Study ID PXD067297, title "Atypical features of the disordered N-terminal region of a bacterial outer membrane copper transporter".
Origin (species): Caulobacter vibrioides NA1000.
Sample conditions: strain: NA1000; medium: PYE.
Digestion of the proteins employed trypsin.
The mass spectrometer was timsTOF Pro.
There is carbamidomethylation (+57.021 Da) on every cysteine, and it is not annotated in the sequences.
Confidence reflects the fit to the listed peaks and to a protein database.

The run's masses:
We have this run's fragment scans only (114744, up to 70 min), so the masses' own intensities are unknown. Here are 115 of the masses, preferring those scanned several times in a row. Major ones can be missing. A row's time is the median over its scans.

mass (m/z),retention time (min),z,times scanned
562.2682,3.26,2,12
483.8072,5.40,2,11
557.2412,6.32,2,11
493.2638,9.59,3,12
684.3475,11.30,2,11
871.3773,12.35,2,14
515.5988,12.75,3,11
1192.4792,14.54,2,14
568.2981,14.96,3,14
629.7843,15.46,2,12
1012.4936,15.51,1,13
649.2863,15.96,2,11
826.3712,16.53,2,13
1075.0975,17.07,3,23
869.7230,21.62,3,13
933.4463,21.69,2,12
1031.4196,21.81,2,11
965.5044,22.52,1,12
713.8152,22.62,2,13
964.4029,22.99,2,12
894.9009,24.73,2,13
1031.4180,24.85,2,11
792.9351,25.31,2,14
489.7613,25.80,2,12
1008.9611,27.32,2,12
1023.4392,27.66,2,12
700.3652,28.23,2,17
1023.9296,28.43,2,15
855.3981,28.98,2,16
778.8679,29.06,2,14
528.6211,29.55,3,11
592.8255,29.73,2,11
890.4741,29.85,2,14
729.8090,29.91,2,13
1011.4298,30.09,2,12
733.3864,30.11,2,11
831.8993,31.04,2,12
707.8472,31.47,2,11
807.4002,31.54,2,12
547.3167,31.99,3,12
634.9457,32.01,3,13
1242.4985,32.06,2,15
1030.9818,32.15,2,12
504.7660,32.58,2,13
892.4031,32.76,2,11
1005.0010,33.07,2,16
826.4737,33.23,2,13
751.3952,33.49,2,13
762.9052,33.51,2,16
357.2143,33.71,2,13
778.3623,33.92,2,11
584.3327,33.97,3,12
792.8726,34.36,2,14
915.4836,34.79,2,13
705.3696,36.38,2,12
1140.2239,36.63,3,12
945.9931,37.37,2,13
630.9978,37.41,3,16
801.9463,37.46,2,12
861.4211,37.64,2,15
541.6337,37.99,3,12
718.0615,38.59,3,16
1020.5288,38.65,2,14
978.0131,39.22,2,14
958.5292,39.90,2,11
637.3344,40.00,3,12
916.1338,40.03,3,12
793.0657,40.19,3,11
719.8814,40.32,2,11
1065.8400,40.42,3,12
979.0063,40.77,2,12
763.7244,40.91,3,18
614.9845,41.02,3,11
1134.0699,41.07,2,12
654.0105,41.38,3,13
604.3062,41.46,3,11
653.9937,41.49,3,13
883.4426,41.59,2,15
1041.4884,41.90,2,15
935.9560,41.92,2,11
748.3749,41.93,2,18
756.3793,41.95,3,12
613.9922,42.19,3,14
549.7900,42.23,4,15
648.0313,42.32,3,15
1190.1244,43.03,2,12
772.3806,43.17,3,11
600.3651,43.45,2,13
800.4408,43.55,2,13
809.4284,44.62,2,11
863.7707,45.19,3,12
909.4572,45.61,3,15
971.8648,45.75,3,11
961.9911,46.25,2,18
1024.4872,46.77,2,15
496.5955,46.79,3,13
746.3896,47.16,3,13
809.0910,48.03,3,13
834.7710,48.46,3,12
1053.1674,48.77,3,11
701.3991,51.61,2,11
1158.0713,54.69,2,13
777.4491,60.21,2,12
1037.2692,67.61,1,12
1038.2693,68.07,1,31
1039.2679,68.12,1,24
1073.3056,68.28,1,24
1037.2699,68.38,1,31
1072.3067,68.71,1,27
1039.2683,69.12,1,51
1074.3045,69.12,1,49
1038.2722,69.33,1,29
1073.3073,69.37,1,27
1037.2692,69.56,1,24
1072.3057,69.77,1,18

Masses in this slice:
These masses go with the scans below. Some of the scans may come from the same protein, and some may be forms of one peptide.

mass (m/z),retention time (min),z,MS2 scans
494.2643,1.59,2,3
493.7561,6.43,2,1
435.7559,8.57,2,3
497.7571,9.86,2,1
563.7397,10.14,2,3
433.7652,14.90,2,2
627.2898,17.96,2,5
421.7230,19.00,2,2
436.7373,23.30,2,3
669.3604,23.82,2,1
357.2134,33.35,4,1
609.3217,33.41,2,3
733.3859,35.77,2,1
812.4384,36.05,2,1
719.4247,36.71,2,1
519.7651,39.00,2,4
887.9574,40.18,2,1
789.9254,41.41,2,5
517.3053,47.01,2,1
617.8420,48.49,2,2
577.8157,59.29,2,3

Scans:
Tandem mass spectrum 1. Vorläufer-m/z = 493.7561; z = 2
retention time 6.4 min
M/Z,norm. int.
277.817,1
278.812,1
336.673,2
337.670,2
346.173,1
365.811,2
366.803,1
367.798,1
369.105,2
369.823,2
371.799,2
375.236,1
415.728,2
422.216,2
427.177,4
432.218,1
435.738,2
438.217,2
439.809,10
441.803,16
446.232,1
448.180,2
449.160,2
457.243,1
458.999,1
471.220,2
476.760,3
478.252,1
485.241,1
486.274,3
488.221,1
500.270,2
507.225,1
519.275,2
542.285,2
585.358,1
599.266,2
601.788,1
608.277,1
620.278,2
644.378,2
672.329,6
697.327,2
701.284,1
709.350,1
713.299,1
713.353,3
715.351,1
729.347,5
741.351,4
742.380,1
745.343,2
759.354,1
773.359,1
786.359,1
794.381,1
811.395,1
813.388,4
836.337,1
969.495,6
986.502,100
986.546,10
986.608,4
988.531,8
Top candidate: GRTPEAEAR 0.90
Source protein: Bifunctional regulator KidO (kidO, A0A0H3CDS3)
Assignments: 446.23 is y4 | 672.33 is y6 +PE | 336.67 is y6 2+ | 741.35 is b7 | 794.38 is b8-H2O | 713.35 is a7 | 485.24 is precursor-NH3 2+ | 986.50 is precursor

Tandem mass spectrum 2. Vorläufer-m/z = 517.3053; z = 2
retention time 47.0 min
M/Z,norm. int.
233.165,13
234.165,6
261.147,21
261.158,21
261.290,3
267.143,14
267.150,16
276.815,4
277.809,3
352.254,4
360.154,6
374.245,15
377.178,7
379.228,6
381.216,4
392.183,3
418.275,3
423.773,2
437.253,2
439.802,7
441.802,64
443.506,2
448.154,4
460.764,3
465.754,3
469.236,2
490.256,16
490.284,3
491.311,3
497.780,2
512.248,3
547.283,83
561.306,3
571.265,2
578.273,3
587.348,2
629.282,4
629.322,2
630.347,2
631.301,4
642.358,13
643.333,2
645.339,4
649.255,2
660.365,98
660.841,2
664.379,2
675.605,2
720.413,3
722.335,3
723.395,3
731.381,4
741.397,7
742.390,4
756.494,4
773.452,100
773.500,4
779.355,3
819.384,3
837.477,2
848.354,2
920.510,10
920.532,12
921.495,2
Top candidate: LFLLGIDSR 0.99
Source protein: Cytosine-specific methyltransferase (CCNA_01085, A0A0H3C5I3)
Assignments: 377.18 is y3 +DSR | 490.26 is y4 +I | 547.28 is y5 +G | 660.37 is y6 +L | 773.45 is y7 +L | 920.51 is y8 +F | 460.76 is y8 2+ | 261.16 is b2 +LF | 374.25 is b3 +L | 360.15 is y3-NH3 | 642.36 is y6-H2O | 643.33 is y6-NH3 | 233.17 is a2

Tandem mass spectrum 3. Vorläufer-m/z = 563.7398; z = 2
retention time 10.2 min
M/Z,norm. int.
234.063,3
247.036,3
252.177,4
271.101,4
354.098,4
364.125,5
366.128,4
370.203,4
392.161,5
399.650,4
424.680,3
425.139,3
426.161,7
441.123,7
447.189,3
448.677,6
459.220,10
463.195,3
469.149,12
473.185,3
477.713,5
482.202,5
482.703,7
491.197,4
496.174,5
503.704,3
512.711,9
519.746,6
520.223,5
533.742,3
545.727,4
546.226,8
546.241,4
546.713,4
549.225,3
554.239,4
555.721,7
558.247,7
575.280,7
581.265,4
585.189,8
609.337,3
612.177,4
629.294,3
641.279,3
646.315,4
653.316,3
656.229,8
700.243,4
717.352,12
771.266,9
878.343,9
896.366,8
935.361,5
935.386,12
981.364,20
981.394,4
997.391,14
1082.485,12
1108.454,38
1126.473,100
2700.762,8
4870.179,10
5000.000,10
Top candidate: none found

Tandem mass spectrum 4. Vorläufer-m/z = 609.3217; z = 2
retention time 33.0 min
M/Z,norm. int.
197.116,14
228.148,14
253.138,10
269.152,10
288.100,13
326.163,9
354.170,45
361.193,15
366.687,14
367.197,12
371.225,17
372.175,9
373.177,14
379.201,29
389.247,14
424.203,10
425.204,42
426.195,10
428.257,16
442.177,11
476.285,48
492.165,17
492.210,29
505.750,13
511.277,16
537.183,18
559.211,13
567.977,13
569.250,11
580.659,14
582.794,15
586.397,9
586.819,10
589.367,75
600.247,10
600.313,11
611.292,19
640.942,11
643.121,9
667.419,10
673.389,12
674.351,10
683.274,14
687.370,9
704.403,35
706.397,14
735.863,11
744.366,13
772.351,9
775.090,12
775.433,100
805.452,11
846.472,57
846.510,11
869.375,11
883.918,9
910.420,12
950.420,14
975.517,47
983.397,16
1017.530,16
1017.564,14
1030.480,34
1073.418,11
Top candidate: EIEAADLSTLR 0.99
Source protein: Molybdopterin converting factor, small subunit (moaD, A0A0H3C533)
Assignments: 389.25 is y3 +TLR | 476.29 is y4 +S | 589.37 is y5 +L | 704.40 is y6 +D | 775.43 is y7 +A | 846.47 is y8 +A | 975.52 is y9 +E | 372.18 is b3 +EIE | 687.37 is y6-NH3 | 354.17 is b3-H2O | 425.20 is b4-H2O | 600.31 is precursor-H2O 2+

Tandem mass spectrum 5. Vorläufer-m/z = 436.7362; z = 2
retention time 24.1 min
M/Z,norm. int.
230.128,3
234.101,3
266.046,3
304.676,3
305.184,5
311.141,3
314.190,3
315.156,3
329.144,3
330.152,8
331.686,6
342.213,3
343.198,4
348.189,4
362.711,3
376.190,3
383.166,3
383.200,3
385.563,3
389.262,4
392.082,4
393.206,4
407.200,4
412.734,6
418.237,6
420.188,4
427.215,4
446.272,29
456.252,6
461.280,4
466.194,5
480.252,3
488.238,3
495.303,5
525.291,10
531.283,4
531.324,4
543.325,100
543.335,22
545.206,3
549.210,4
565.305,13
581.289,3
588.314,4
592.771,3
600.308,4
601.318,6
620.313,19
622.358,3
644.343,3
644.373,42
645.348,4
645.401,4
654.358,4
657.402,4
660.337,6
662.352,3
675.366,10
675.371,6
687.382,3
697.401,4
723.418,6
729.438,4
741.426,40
Top candidate: MPTPSLAR 0.98
Source protein: CAAX prenyl protease 2/Lysostaphin resistance protein A-like domain-containing protein (CC_0679, Q9AAC3)
Assignments: 446.27 is y4 | 543.33 is y5 +P | 644.37 is y6 +T | 741.43 is y7 +P | 330.15 is b3 +MPT | 342.21 is y3-NH3 | 723.42 is y7-H2O

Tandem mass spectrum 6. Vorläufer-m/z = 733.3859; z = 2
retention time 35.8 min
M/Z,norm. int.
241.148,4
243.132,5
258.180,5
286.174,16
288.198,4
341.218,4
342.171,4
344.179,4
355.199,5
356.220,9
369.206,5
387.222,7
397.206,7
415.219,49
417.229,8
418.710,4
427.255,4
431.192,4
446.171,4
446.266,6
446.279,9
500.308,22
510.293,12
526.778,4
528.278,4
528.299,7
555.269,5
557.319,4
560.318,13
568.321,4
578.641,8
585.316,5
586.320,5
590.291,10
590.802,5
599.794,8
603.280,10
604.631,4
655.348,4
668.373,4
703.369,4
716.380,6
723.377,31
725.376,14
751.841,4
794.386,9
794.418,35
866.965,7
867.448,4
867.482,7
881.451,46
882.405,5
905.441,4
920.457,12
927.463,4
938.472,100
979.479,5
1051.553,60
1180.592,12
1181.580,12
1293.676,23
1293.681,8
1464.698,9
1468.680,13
Top candidate: TALELGSAYNSALR 0.99
Source protein: Phosphatidylglycerophosphate synthase (CCNA_01217, A0A0H3C8X4)
Assignments: 288.20 is y2 +LR | 446.27 is y4 +SA | 560.32 is y5 +N | 723.38 is y6 +Y | 794.42 is y7 +A | 881.45 is y8 +S | 938.47 is y9 +G | 1051.55 is y10 +L | 1180.59 is y11 +E | 590.80 is y11 2+ | 1293.68 is y12 +L | 286.17 is b3 +TAL | 415.22 is b4 +E | 528.30 is b5 +L | 585.32 is b6 +G | 920.46 is y9-H2O | 397.21 is b4-H2O | 510.29 is b5-H2O | 725.38 is b8-H2O | 258.18 is a3 | 387.22 is a4 | 500.31 is a5 | 243.13 is int LE | 356.22 is int LEL | 427.26 is int ALEL

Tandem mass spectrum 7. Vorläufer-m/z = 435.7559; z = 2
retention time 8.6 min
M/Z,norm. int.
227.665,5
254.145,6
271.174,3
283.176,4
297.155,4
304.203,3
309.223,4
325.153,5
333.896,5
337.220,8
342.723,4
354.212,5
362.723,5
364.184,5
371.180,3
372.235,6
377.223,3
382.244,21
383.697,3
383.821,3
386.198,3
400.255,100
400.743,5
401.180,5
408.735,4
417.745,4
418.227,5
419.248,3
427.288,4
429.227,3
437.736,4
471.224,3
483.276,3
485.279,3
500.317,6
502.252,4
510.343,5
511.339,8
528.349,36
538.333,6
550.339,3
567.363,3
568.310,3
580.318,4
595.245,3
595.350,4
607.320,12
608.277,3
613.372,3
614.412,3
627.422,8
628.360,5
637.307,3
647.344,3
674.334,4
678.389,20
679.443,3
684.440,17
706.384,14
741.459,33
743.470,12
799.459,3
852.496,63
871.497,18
Top candidate: EGGVKPGVK 0.99
Source protein: Cytosine-specific methyltransferase (CCNA_01085, A0A0H3C5I3)
Assignments: 400.26 is y4 | 528.35 is y5 +K | 627.42 is y6 +V | 684.44 is y7 +G | 342.72 is y7 2+ | 741.46 is y8 +G | 568.31 is b6 | 382.24 is y4-H2O | 362.72 is y8-NH3 2+ | 325.15 is b4-H2O | 607.32 is b7-H2O | 706.38 is b8-H2O | 283.18 is int KPG

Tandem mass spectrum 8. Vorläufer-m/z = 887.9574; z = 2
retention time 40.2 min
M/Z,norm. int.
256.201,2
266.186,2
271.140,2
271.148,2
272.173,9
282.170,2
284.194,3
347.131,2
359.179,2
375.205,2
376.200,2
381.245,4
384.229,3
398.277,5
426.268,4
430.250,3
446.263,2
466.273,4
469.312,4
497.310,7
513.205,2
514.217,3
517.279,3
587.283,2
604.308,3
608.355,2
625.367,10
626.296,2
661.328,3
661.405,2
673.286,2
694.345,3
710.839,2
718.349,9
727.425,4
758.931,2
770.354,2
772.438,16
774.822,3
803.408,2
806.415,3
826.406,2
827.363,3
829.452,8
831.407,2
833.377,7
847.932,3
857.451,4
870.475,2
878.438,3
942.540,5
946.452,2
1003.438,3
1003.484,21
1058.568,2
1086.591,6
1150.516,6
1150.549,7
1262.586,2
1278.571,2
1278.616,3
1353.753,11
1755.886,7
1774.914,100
Top candidate: LGLAAAQFGLDGGSSSAPR 0.99
Source protein: Bifunctional regulator KidO (kidO, A0A0H3CDS3)
Assignments: 272.17 is y2 +PR | 517.28 is y5 +SSA | 604.31 is y6 +S | 661.33 is y7 +G | 718.35 is y8 +G | 833.38 is y9 +D | 946.45 is y10 +L | 1003.48 is y11 +G | 1150.55 is y12 +F | 1278.62 is y13 +Q | 710.84 is y15 2+ +AA | 831.41 is y18 2+ +GLA | 284.19 is b3 +LGL | 426.27 is b5 +AA | 497.31 is b6 +A | 625.37 is b7 +Q | 772.44 is b8 +F | 829.45 is b9 +G | 942.54 is b10 +L | 587.28 is y6-NH3 | 266.19 is b3-H2O | 256.20 is a3 | 398.28 is a5 | 469.31 is a6 | 1774.91 is precursor | 271.14 is int AAQ

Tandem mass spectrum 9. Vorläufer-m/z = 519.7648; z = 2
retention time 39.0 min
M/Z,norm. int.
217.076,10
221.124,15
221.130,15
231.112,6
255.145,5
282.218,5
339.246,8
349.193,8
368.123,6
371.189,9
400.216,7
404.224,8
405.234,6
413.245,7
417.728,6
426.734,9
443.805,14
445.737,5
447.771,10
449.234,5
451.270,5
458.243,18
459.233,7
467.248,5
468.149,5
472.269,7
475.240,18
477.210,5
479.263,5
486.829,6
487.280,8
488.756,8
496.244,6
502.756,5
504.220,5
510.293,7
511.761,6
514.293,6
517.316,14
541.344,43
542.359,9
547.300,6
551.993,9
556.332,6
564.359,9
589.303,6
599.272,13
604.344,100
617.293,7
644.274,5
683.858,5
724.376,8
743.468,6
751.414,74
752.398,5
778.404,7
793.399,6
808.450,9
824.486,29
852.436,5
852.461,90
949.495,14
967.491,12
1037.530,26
Top candidate: ADTFSLWAK 0.99
Source protein: CAAX prenyl protease 2/Lysostaphin resistance protein A-like domain-containing protein (CC_0679, Q9AAC3)
Assignments: 404.22 is y3 +WAK | 517.32 is y4 +L | 604.34 is y5 +S | 751.41 is y6 +F | 852.46 is y7 +T | 426.73 is y7 2+ | 967.49 is y8 +D | 417.73 is y7-H2O 2+ | 475.24 is y8-H2O 2+ | 617.29 is b6-H2O | 458.24 is int SLWA

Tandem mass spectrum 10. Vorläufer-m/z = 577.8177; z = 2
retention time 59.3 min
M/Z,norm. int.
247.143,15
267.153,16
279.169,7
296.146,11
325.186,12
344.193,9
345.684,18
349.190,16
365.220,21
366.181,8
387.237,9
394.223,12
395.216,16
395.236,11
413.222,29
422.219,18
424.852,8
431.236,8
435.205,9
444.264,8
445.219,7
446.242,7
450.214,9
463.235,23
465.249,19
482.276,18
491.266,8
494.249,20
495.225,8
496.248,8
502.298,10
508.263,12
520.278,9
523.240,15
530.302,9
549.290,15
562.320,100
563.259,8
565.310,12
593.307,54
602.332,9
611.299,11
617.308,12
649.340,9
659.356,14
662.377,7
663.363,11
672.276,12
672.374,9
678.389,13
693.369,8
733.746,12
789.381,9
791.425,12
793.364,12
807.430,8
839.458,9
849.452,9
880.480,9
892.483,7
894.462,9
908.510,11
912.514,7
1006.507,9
Top candidate: no peptide assigned

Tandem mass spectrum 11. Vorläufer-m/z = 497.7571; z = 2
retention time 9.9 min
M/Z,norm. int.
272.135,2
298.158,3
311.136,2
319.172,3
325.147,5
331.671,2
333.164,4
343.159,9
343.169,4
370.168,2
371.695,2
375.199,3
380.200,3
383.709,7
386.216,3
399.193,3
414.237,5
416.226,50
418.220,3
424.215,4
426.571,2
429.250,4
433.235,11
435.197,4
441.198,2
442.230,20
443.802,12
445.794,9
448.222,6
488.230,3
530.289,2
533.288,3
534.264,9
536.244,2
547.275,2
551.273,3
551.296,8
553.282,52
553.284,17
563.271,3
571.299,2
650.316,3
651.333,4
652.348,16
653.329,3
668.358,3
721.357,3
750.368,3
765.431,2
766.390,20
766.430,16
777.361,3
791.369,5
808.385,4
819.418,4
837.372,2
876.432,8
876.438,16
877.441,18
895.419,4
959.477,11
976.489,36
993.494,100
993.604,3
Top candidate: EVNVHPSGR 0.99
Source protein: Cytosine-specific methyltransferase (CCNA_01085, A0A0H3C5I3)
Assignments: 319.17 is y3 +SGR | 416.23 is y4 +P | 553.28 is y5 +H | 652.35 is y6 +V | 766.39 is y7 +N | 433.24 is y8 2+ +V | 343.16 is b3 +EVN | 442.23 is b4 +V | 399.19 is y4-NH3 | 325.15 is b3-H2O | 424.22 is b4-H2O | 414.24 is a4

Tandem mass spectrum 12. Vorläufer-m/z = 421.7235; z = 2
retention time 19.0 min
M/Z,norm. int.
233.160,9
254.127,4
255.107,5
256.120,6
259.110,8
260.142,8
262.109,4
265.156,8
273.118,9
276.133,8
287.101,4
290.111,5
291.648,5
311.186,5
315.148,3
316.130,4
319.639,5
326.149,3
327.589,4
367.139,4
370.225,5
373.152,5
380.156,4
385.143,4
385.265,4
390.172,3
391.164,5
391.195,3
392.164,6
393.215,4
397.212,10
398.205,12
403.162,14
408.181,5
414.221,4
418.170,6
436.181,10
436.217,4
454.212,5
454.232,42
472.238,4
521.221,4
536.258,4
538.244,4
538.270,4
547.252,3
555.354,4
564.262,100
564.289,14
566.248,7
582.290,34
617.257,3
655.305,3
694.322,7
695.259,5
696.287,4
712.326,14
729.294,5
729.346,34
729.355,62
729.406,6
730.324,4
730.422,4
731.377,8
Top candidate: LFQGSYK 0.95
Source protein: Phosphatidylglycerophosphate synthase (CCNA_01217, A0A0H3C8X4)
Assignments: 397.21 is y3 +SYK | 454.23 is y4 +G | 582.29 is y5 +Q | 291.65 is y5 2+ | 729.36 is y6 +F | 436.22 is y4-H2O | 712.33 is y6-NH3 | 273.12 is int QGS | 436.18 is int QGSY

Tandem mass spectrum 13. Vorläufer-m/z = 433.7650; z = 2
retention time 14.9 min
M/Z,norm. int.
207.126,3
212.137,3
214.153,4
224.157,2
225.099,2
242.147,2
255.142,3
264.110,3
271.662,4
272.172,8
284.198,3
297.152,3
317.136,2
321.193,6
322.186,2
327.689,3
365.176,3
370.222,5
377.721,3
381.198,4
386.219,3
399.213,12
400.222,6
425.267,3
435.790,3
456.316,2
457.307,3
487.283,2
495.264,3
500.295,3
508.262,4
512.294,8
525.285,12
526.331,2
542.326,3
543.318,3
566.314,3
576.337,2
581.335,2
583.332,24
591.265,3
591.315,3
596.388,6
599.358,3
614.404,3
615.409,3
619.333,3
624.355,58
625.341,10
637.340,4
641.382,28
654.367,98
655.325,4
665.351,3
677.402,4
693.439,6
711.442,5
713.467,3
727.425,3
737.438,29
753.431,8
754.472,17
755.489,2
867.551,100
Top candidate: LVAALHSR 0.99
Source protein: Cytosine-specific methyltransferase (CCNA_01085, A0A0H3C5I3)
Assignments: 399.21 is y3 +HSR | 512.29 is y4 +L | 583.33 is y5 +A | 654.37 is y6 +A | 327.69 is y6 2+ | 753.43 is y7 +V | 284.20 is b3 +LVA | 381.20 is y3-H2O | 495.26 is y4-NH3 | 566.31 is y5-NH3 | 637.34 is y6-NH3 | 322.19 is int ALH
Likely interfering peptide: LLVNRPR (2+, m/z 434.28): 272.17 is y2 | 596.39 is b5 | 641.38 is y5 | 693.44 is b6 | 754.47 is y6

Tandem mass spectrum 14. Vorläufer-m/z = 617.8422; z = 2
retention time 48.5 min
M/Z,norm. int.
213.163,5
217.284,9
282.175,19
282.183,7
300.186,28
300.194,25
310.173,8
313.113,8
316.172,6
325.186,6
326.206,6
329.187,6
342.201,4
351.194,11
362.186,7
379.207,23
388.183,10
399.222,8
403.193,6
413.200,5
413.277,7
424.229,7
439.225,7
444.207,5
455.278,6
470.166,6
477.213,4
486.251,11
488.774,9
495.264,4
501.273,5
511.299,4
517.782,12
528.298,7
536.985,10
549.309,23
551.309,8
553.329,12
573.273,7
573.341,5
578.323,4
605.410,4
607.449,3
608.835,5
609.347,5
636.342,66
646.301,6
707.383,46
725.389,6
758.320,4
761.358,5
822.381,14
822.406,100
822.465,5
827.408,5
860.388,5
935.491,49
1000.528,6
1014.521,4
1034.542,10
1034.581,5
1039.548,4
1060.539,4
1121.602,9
Top candidate: LSVLDASGLFGR 0.99
Source protein: Bifunctional regulator KidO (kidO, A0A0H3CDS3)
Assignments: 379.21 is y3 +FGR | 549.31 is y5 +GL | 636.34 is y6 +S | 707.38 is y7 +A | 822.41 is y8 +D | 935.49 is y9 +L | 1034.58 is y10 +V | 517.78 is y10 2+ | 1121.60 is y11 +S | 300.19 is b3 +LSV | 413.28 is b4 +L | 528.30 is b5 +D | 362.19 is y3-NH3 | 403.19 is y8-NH3 2+ | 282.18 is b3-H2O | 725.39 is b8-H2O | 608.84 is precursor-H2O 2+ | 399.22 is int VLDA

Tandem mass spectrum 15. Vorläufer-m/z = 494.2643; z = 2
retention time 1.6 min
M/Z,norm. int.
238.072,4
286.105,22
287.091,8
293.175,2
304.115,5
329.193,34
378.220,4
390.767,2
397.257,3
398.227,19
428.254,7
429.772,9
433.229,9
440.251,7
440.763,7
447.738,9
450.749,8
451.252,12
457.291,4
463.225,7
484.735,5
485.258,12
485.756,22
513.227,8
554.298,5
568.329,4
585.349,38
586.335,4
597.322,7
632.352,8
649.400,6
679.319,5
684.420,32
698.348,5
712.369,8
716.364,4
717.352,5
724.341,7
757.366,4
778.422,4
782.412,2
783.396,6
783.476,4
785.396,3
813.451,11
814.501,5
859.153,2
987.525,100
Top candidate: SSEVQKGPR 0.99
Source protein: Phosphatidylglycerophosphate synthase (CCNA_01217, A0A0H3C8X4)
Assignments: 329.19 is y3 +GPR | 457.29 is y4 +K | 585.35 is y5 +Q | 293.18 is y5 2+ | 684.42 is y6 +V | 813.45 is y7 +E | 450.75 is y8 2+ +S | 304.12 is b3 +SSE | 716.36 is b7 | 568.33 is y5-NH3 | 398.23 is y7-H2O 2+ | 286.11 is b3-H2O | 513.23 is b5-H2O | 698.35 is b7-H2O | 485.26 is precursor-H2O 2+ | 485.76 is precursor-NH3 2+ | 987.53 is precursor

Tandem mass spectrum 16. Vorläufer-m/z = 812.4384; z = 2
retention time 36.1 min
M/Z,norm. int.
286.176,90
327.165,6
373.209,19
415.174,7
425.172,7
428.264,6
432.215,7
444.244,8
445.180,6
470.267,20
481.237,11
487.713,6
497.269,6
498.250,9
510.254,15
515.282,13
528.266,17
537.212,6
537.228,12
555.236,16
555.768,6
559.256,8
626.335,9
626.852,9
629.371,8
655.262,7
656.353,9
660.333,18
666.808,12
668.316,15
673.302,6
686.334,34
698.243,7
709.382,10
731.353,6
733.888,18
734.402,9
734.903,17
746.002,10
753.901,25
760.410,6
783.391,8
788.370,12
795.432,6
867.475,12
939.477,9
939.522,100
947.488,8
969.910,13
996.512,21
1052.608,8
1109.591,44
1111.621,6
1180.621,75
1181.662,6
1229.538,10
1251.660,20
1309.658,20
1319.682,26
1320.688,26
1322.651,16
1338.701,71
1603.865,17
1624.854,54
Top candidate: TVARPDGGIELAASPAV 0.99
Source protein: FecR family protein (CCNA_02791, A0A0H3CBH1)
Assignments: 286.18 is y3 +PAV | 373.21 is y4 +S | 444.24 is y5 +A | 515.28 is y6 +A | 428.26 is b4 | 867.48 is b9 | 996.51 is b10 +E | 1109.59 is b11 +L | 1180.62 is b12 +A | 1251.66 is b13 +A | 626.34 is b13 2+ | 1338.70 is b14 +S | 753.90 is b16 2+ +PA | 497.27 is y6-H2O | 1320.69 is b14-H2O | 709.38 is b15-H2O 2+ | 327.17 is int AASP

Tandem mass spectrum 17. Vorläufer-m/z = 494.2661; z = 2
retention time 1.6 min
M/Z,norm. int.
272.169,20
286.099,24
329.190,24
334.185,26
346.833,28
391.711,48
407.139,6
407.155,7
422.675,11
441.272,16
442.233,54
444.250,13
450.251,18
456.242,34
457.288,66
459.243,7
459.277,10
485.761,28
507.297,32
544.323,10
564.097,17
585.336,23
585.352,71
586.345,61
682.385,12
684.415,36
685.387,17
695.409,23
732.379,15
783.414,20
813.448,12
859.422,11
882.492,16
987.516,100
The same precursor as scan 15 and at about the same time. Recurring here: that scan's y3, y4, y5, y6 and y7.
Top candidate: SSEVQKGPR 0.99
Source protein: Phosphatidylglycerophosphate synthase (CCNA_01217, A0A0H3C8X4)
Assignments: 272.17 is y2 +PR | 329.19 is y3 +G | 457.29 is y4 +K | 585.35 is y5 +Q | 684.42 is y6 +V | 813.45 is y7 +E | 882.49 is y8-H2O | 442.23 is y8-NH3 2+ | 286.10 is b3-H2O | 485.76 is precursor-NH3 2+ | 987.52 is precursor

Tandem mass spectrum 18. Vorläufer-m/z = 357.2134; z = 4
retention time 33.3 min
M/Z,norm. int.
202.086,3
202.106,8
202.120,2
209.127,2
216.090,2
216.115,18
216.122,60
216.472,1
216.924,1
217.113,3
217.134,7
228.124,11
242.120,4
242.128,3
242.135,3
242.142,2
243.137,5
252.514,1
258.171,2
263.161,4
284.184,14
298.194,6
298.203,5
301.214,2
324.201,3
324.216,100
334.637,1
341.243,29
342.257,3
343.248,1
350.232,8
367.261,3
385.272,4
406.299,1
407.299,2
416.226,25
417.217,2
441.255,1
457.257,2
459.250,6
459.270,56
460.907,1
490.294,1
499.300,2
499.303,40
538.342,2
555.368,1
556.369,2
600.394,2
Top candidate: no confident match

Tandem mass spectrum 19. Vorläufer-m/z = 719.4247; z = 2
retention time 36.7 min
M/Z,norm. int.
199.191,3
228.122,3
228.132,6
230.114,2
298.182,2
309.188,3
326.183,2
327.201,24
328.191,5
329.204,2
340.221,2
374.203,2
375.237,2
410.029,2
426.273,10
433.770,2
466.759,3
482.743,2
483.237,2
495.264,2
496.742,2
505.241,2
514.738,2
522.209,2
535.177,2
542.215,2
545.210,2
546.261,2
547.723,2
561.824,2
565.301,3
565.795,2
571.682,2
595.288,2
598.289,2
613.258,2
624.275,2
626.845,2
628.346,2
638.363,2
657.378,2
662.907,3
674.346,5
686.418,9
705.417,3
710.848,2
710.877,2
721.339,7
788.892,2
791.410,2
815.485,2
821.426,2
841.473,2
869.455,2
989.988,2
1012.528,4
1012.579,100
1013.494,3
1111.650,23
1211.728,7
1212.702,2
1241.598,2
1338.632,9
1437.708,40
Top candidate: NIVVPTQPTITVR 0.90
Source protein: Cytosine-specific methyltransferase (CCNA_01085, A0A0H3C5I3)
Assignments: 375.24 is y3 +TVR | 686.42 is y6 +PTI | 1012.58 is y9 +PTQ | 1111.65 is y10 +V | 228.13 is b2 +NI | 327.20 is b3 +V | 426.27 is b4 +V | 309.19 is b3-H2O | 230.11 is int TQ

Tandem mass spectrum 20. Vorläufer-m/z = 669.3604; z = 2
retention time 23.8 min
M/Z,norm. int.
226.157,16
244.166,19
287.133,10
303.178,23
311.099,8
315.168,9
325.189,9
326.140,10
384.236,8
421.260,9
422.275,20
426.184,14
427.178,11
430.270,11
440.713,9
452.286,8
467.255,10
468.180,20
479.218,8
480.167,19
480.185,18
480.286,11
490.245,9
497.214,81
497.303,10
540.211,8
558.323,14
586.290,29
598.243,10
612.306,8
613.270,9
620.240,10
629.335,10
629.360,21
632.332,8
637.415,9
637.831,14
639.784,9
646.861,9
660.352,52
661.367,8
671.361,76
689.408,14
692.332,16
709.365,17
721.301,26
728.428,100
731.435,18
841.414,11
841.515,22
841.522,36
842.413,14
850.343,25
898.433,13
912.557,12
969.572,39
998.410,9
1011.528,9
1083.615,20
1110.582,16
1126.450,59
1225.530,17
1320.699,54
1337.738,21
Top candidate: QVVLGPGTPADQR 0.99
Source protein: FecR family protein (CCNA_02791, A0A0H3CBH1)
Assignments: 303.18 is y2 +QR | 586.29 is y5 +PAD | 841.41 is y8 +PGT | 898.43 is y9 +G | 1011.53 is y10 +L | 1110.58 is y11 +V | 497.30 is b5 | 440.71 is y9-H2O 2+ | 422.28 is b4-H2O | 480.29 is b5-NH3 | 660.35 is precursor-H2O 2+

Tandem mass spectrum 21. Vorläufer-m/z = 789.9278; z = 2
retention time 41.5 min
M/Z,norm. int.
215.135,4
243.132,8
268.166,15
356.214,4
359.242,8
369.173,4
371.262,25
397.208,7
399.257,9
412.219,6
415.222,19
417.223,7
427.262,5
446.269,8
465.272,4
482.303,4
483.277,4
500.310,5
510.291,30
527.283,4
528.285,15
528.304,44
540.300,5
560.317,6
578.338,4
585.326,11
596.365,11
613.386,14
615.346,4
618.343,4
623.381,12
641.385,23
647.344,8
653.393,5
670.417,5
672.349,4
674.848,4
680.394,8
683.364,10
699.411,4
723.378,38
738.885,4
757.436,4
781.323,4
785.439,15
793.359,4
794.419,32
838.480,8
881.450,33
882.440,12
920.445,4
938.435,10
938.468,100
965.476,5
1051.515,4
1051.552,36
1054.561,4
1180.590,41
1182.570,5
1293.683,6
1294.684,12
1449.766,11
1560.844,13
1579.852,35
Compared with scan 6, this peptide measures about 113.08 Da heavier. Recurring here: scan 6's y5, y6, y7, y8, y9, y10, y11 and y12. Moved by the same mass, divided by the ion's charge: that scan's b3 to 399.26 (b4 here), b4 to 528.30 (b5 here), b5 to 641.39 (b6 here), y11 2+ to 647.34 (y12 2+ here).
Top candidate: LTALELGSAYNSALR 0.99
Source protein: Phosphatidylglycerophosphate synthase (CCNA_01217, A0A0H3C8X4)
Assignments: 359.24 is y3 +ALR | 446.27 is y4 +S | 560.32 is y5 +N | 723.38 is y6 +Y | 794.42 is y7 +A | 881.45 is y8 +S | 938.47 is y9 +G | 1051.55 is y10 +L | 1180.59 is y11 +E | 1293.68 is y12 +L | 647.34 is y12 2+ | 399.26 is b4 | 528.30 is b5 +E | 641.39 is b6 +L | 785.44 is b8 +GS | 920.45 is y9-H2O | 268.17 is b3-H2O | 510.29 is b5-H2O | 623.38 is b6-H2O | 680.39 is b7-H2O | 838.48 is b9-H2O | 500.31 is a5 | 243.13 is int LE | 415.22 is int TALE

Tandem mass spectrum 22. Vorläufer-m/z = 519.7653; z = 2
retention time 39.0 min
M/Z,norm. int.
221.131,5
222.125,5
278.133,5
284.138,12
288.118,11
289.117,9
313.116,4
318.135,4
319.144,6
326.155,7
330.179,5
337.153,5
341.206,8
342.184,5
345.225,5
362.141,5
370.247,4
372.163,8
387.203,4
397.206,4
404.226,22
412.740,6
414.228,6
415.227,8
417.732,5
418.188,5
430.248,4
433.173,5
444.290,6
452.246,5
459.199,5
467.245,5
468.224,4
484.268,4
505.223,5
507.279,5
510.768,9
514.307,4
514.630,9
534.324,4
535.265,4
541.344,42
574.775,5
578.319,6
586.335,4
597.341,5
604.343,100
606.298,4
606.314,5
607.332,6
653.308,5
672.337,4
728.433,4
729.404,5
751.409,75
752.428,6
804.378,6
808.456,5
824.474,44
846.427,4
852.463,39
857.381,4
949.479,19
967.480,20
Same precursor as scan 9 and at about the same time. The peaks in common include scan 9's y3, y5, y6, y7 and y8.
Top candidate: ADTFSLWAK 0.99
Source protein: CAAX prenyl protease 2/Lysostaphin resistance protein A-like domain-containing protein (CC_0679, Q9AAC3)
Assignments: 404.23 is y3 +WAK | 604.34 is y5 +SL | 751.41 is y6 +F | 852.46 is y7 +T | 967.48 is y8 +D | 288.12 is b3 +ADT | 387.20 is y3-NH3 | 586.34 is y5-H2O | 417.73 is y7-H2O 2+ | 949.48 is y8-H2O | 510.77 is precursor-H2O 2+

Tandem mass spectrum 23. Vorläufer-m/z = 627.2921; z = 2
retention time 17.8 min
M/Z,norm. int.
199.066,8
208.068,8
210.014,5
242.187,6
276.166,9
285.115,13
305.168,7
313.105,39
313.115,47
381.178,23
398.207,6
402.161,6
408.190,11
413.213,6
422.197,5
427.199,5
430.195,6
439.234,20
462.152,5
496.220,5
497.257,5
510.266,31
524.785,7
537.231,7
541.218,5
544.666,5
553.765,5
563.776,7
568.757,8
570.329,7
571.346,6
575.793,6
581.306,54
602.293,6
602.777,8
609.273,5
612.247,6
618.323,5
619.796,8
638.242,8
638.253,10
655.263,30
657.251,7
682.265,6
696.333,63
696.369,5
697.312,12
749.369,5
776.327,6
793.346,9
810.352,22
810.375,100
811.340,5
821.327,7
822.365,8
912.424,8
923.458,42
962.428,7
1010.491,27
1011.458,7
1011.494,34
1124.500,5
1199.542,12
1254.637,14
Top candidate: ENSLNDAAYTR 0.99
Source protein: FecR family protein (CCNA_02791, A0A0H3CBH1)
Assignments: 276.17 is y2 +TR | 439.23 is y3 +Y | 510.27 is y4 +A | 581.31 is y5 +A | 696.33 is y6 +D | 810.38 is y7 +N | 923.46 is y8 +L | 1010.49 is y9 +S | 793.35 is y7-NH3 | 553.77 is y10-H2O 2+ | 313.12 is b3-H2O | 655.26 is b6-H2O | 430.20 is int SLND | 1011.49 is y9 M+1

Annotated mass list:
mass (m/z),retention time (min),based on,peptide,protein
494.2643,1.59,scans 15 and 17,SSEVQKGPR,Phosphatidylglycerophosphate synthase (A0A0H3C8X4)
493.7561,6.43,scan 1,GRTPEAEAR,kidO
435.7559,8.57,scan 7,EGGVKPGVK,Cytosine-specific methyltransferase (A0A0H3C5I3)
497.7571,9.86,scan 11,EVNVHPSGR,Cytosine-specific methyltransferase (A0A0H3C5I3)
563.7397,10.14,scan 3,unassigned,-
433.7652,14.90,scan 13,LVAALHSR,Cytosine-specific methyltransferase (A0A0H3C5I3)
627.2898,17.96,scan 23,ENSLNDAAYTR,FecR family protein (A0A0H3CBH1)
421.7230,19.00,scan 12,LFQGSYK,Phosphatidylglycerophosphate synthase (A0A0H3C8X4)
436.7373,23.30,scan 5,MPTPSLAR,CAAX prenyl protease 2/Lysostaphin resistance protein A-like domain-containing protein (Q9AAC3)
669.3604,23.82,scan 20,QVVLGPGTPADQR,FecR family protein (A0A0H3CBH1)
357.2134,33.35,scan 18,unassigned,-
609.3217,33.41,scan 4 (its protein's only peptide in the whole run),EIEAADLSTLR,moaD (rests on one peptide)
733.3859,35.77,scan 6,TALELGSAYNSALR,Phosphatidylglycerophosphate synthase (A0A0H3C8X4)
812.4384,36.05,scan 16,TVARPDGGIELAASPAV,FecR family protein (A0A0H3CBH1)
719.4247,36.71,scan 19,NIVVPTQPTITVR,Cytosine-specific methyltransferase (A0A0H3C5I3)
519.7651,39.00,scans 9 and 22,ADTFSLWAK,CAAX prenyl protease 2/Lysostaphin resistance protein A-like domain-containing protein (Q9AAC3)
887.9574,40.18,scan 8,LGLAAAQFGLDGGSSSAPR,kidO
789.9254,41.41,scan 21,LTALELGSAYNSALR,Phosphatidylglycerophosphate synthase (A0A0H3C8X4)
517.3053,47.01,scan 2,LFLLGIDSR,Cytosine-specific methyltransferase (A0A0H3C5I3)
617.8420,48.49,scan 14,LSVLDASGLFGR,kidO
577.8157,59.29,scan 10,unassigned,-

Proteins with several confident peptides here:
- Scans 1, 8 and 14: 3 peptides of Bifunctional regulator KidO (kidO, A0A0H3CDS3). These scans cover residues 8-35 and 46-57 of its 292 residues.
- Scans 2, 7, 11, 13 and 19: 5 peptides of Cytosine-specific methyltransferase (CCNA_01085, A0A0H3C5I3). These scans cover residues 106-113, 169-177, 186-198, 238-246 and 268-276 of its 335 residues.
- Scans 5, 9 and 22: 2 peptides of CAAX prenyl protease 2/Lysostaphin resistance protein A-like domain-containing protein (CC_0679, Q9AAC3). These scans cover residues 1-8 and 279-287 of its 291 residues.
- Scans 6, 12, 15, 17 and 21: 4 peptides of Phosphatidylglycerophosphate synthase (CCNA_01217, A0A0H3C8X4). These scans cover residues 2-10, 116-130 and 152-158 of its 375 residues.
- Scans 16, 20 and 23: 3 peptides of FecR family protein (CCNA_02791, A0A0H3CBH1). These scans cover residues 55-65, 304-316 and 341-357 of its 357 residues.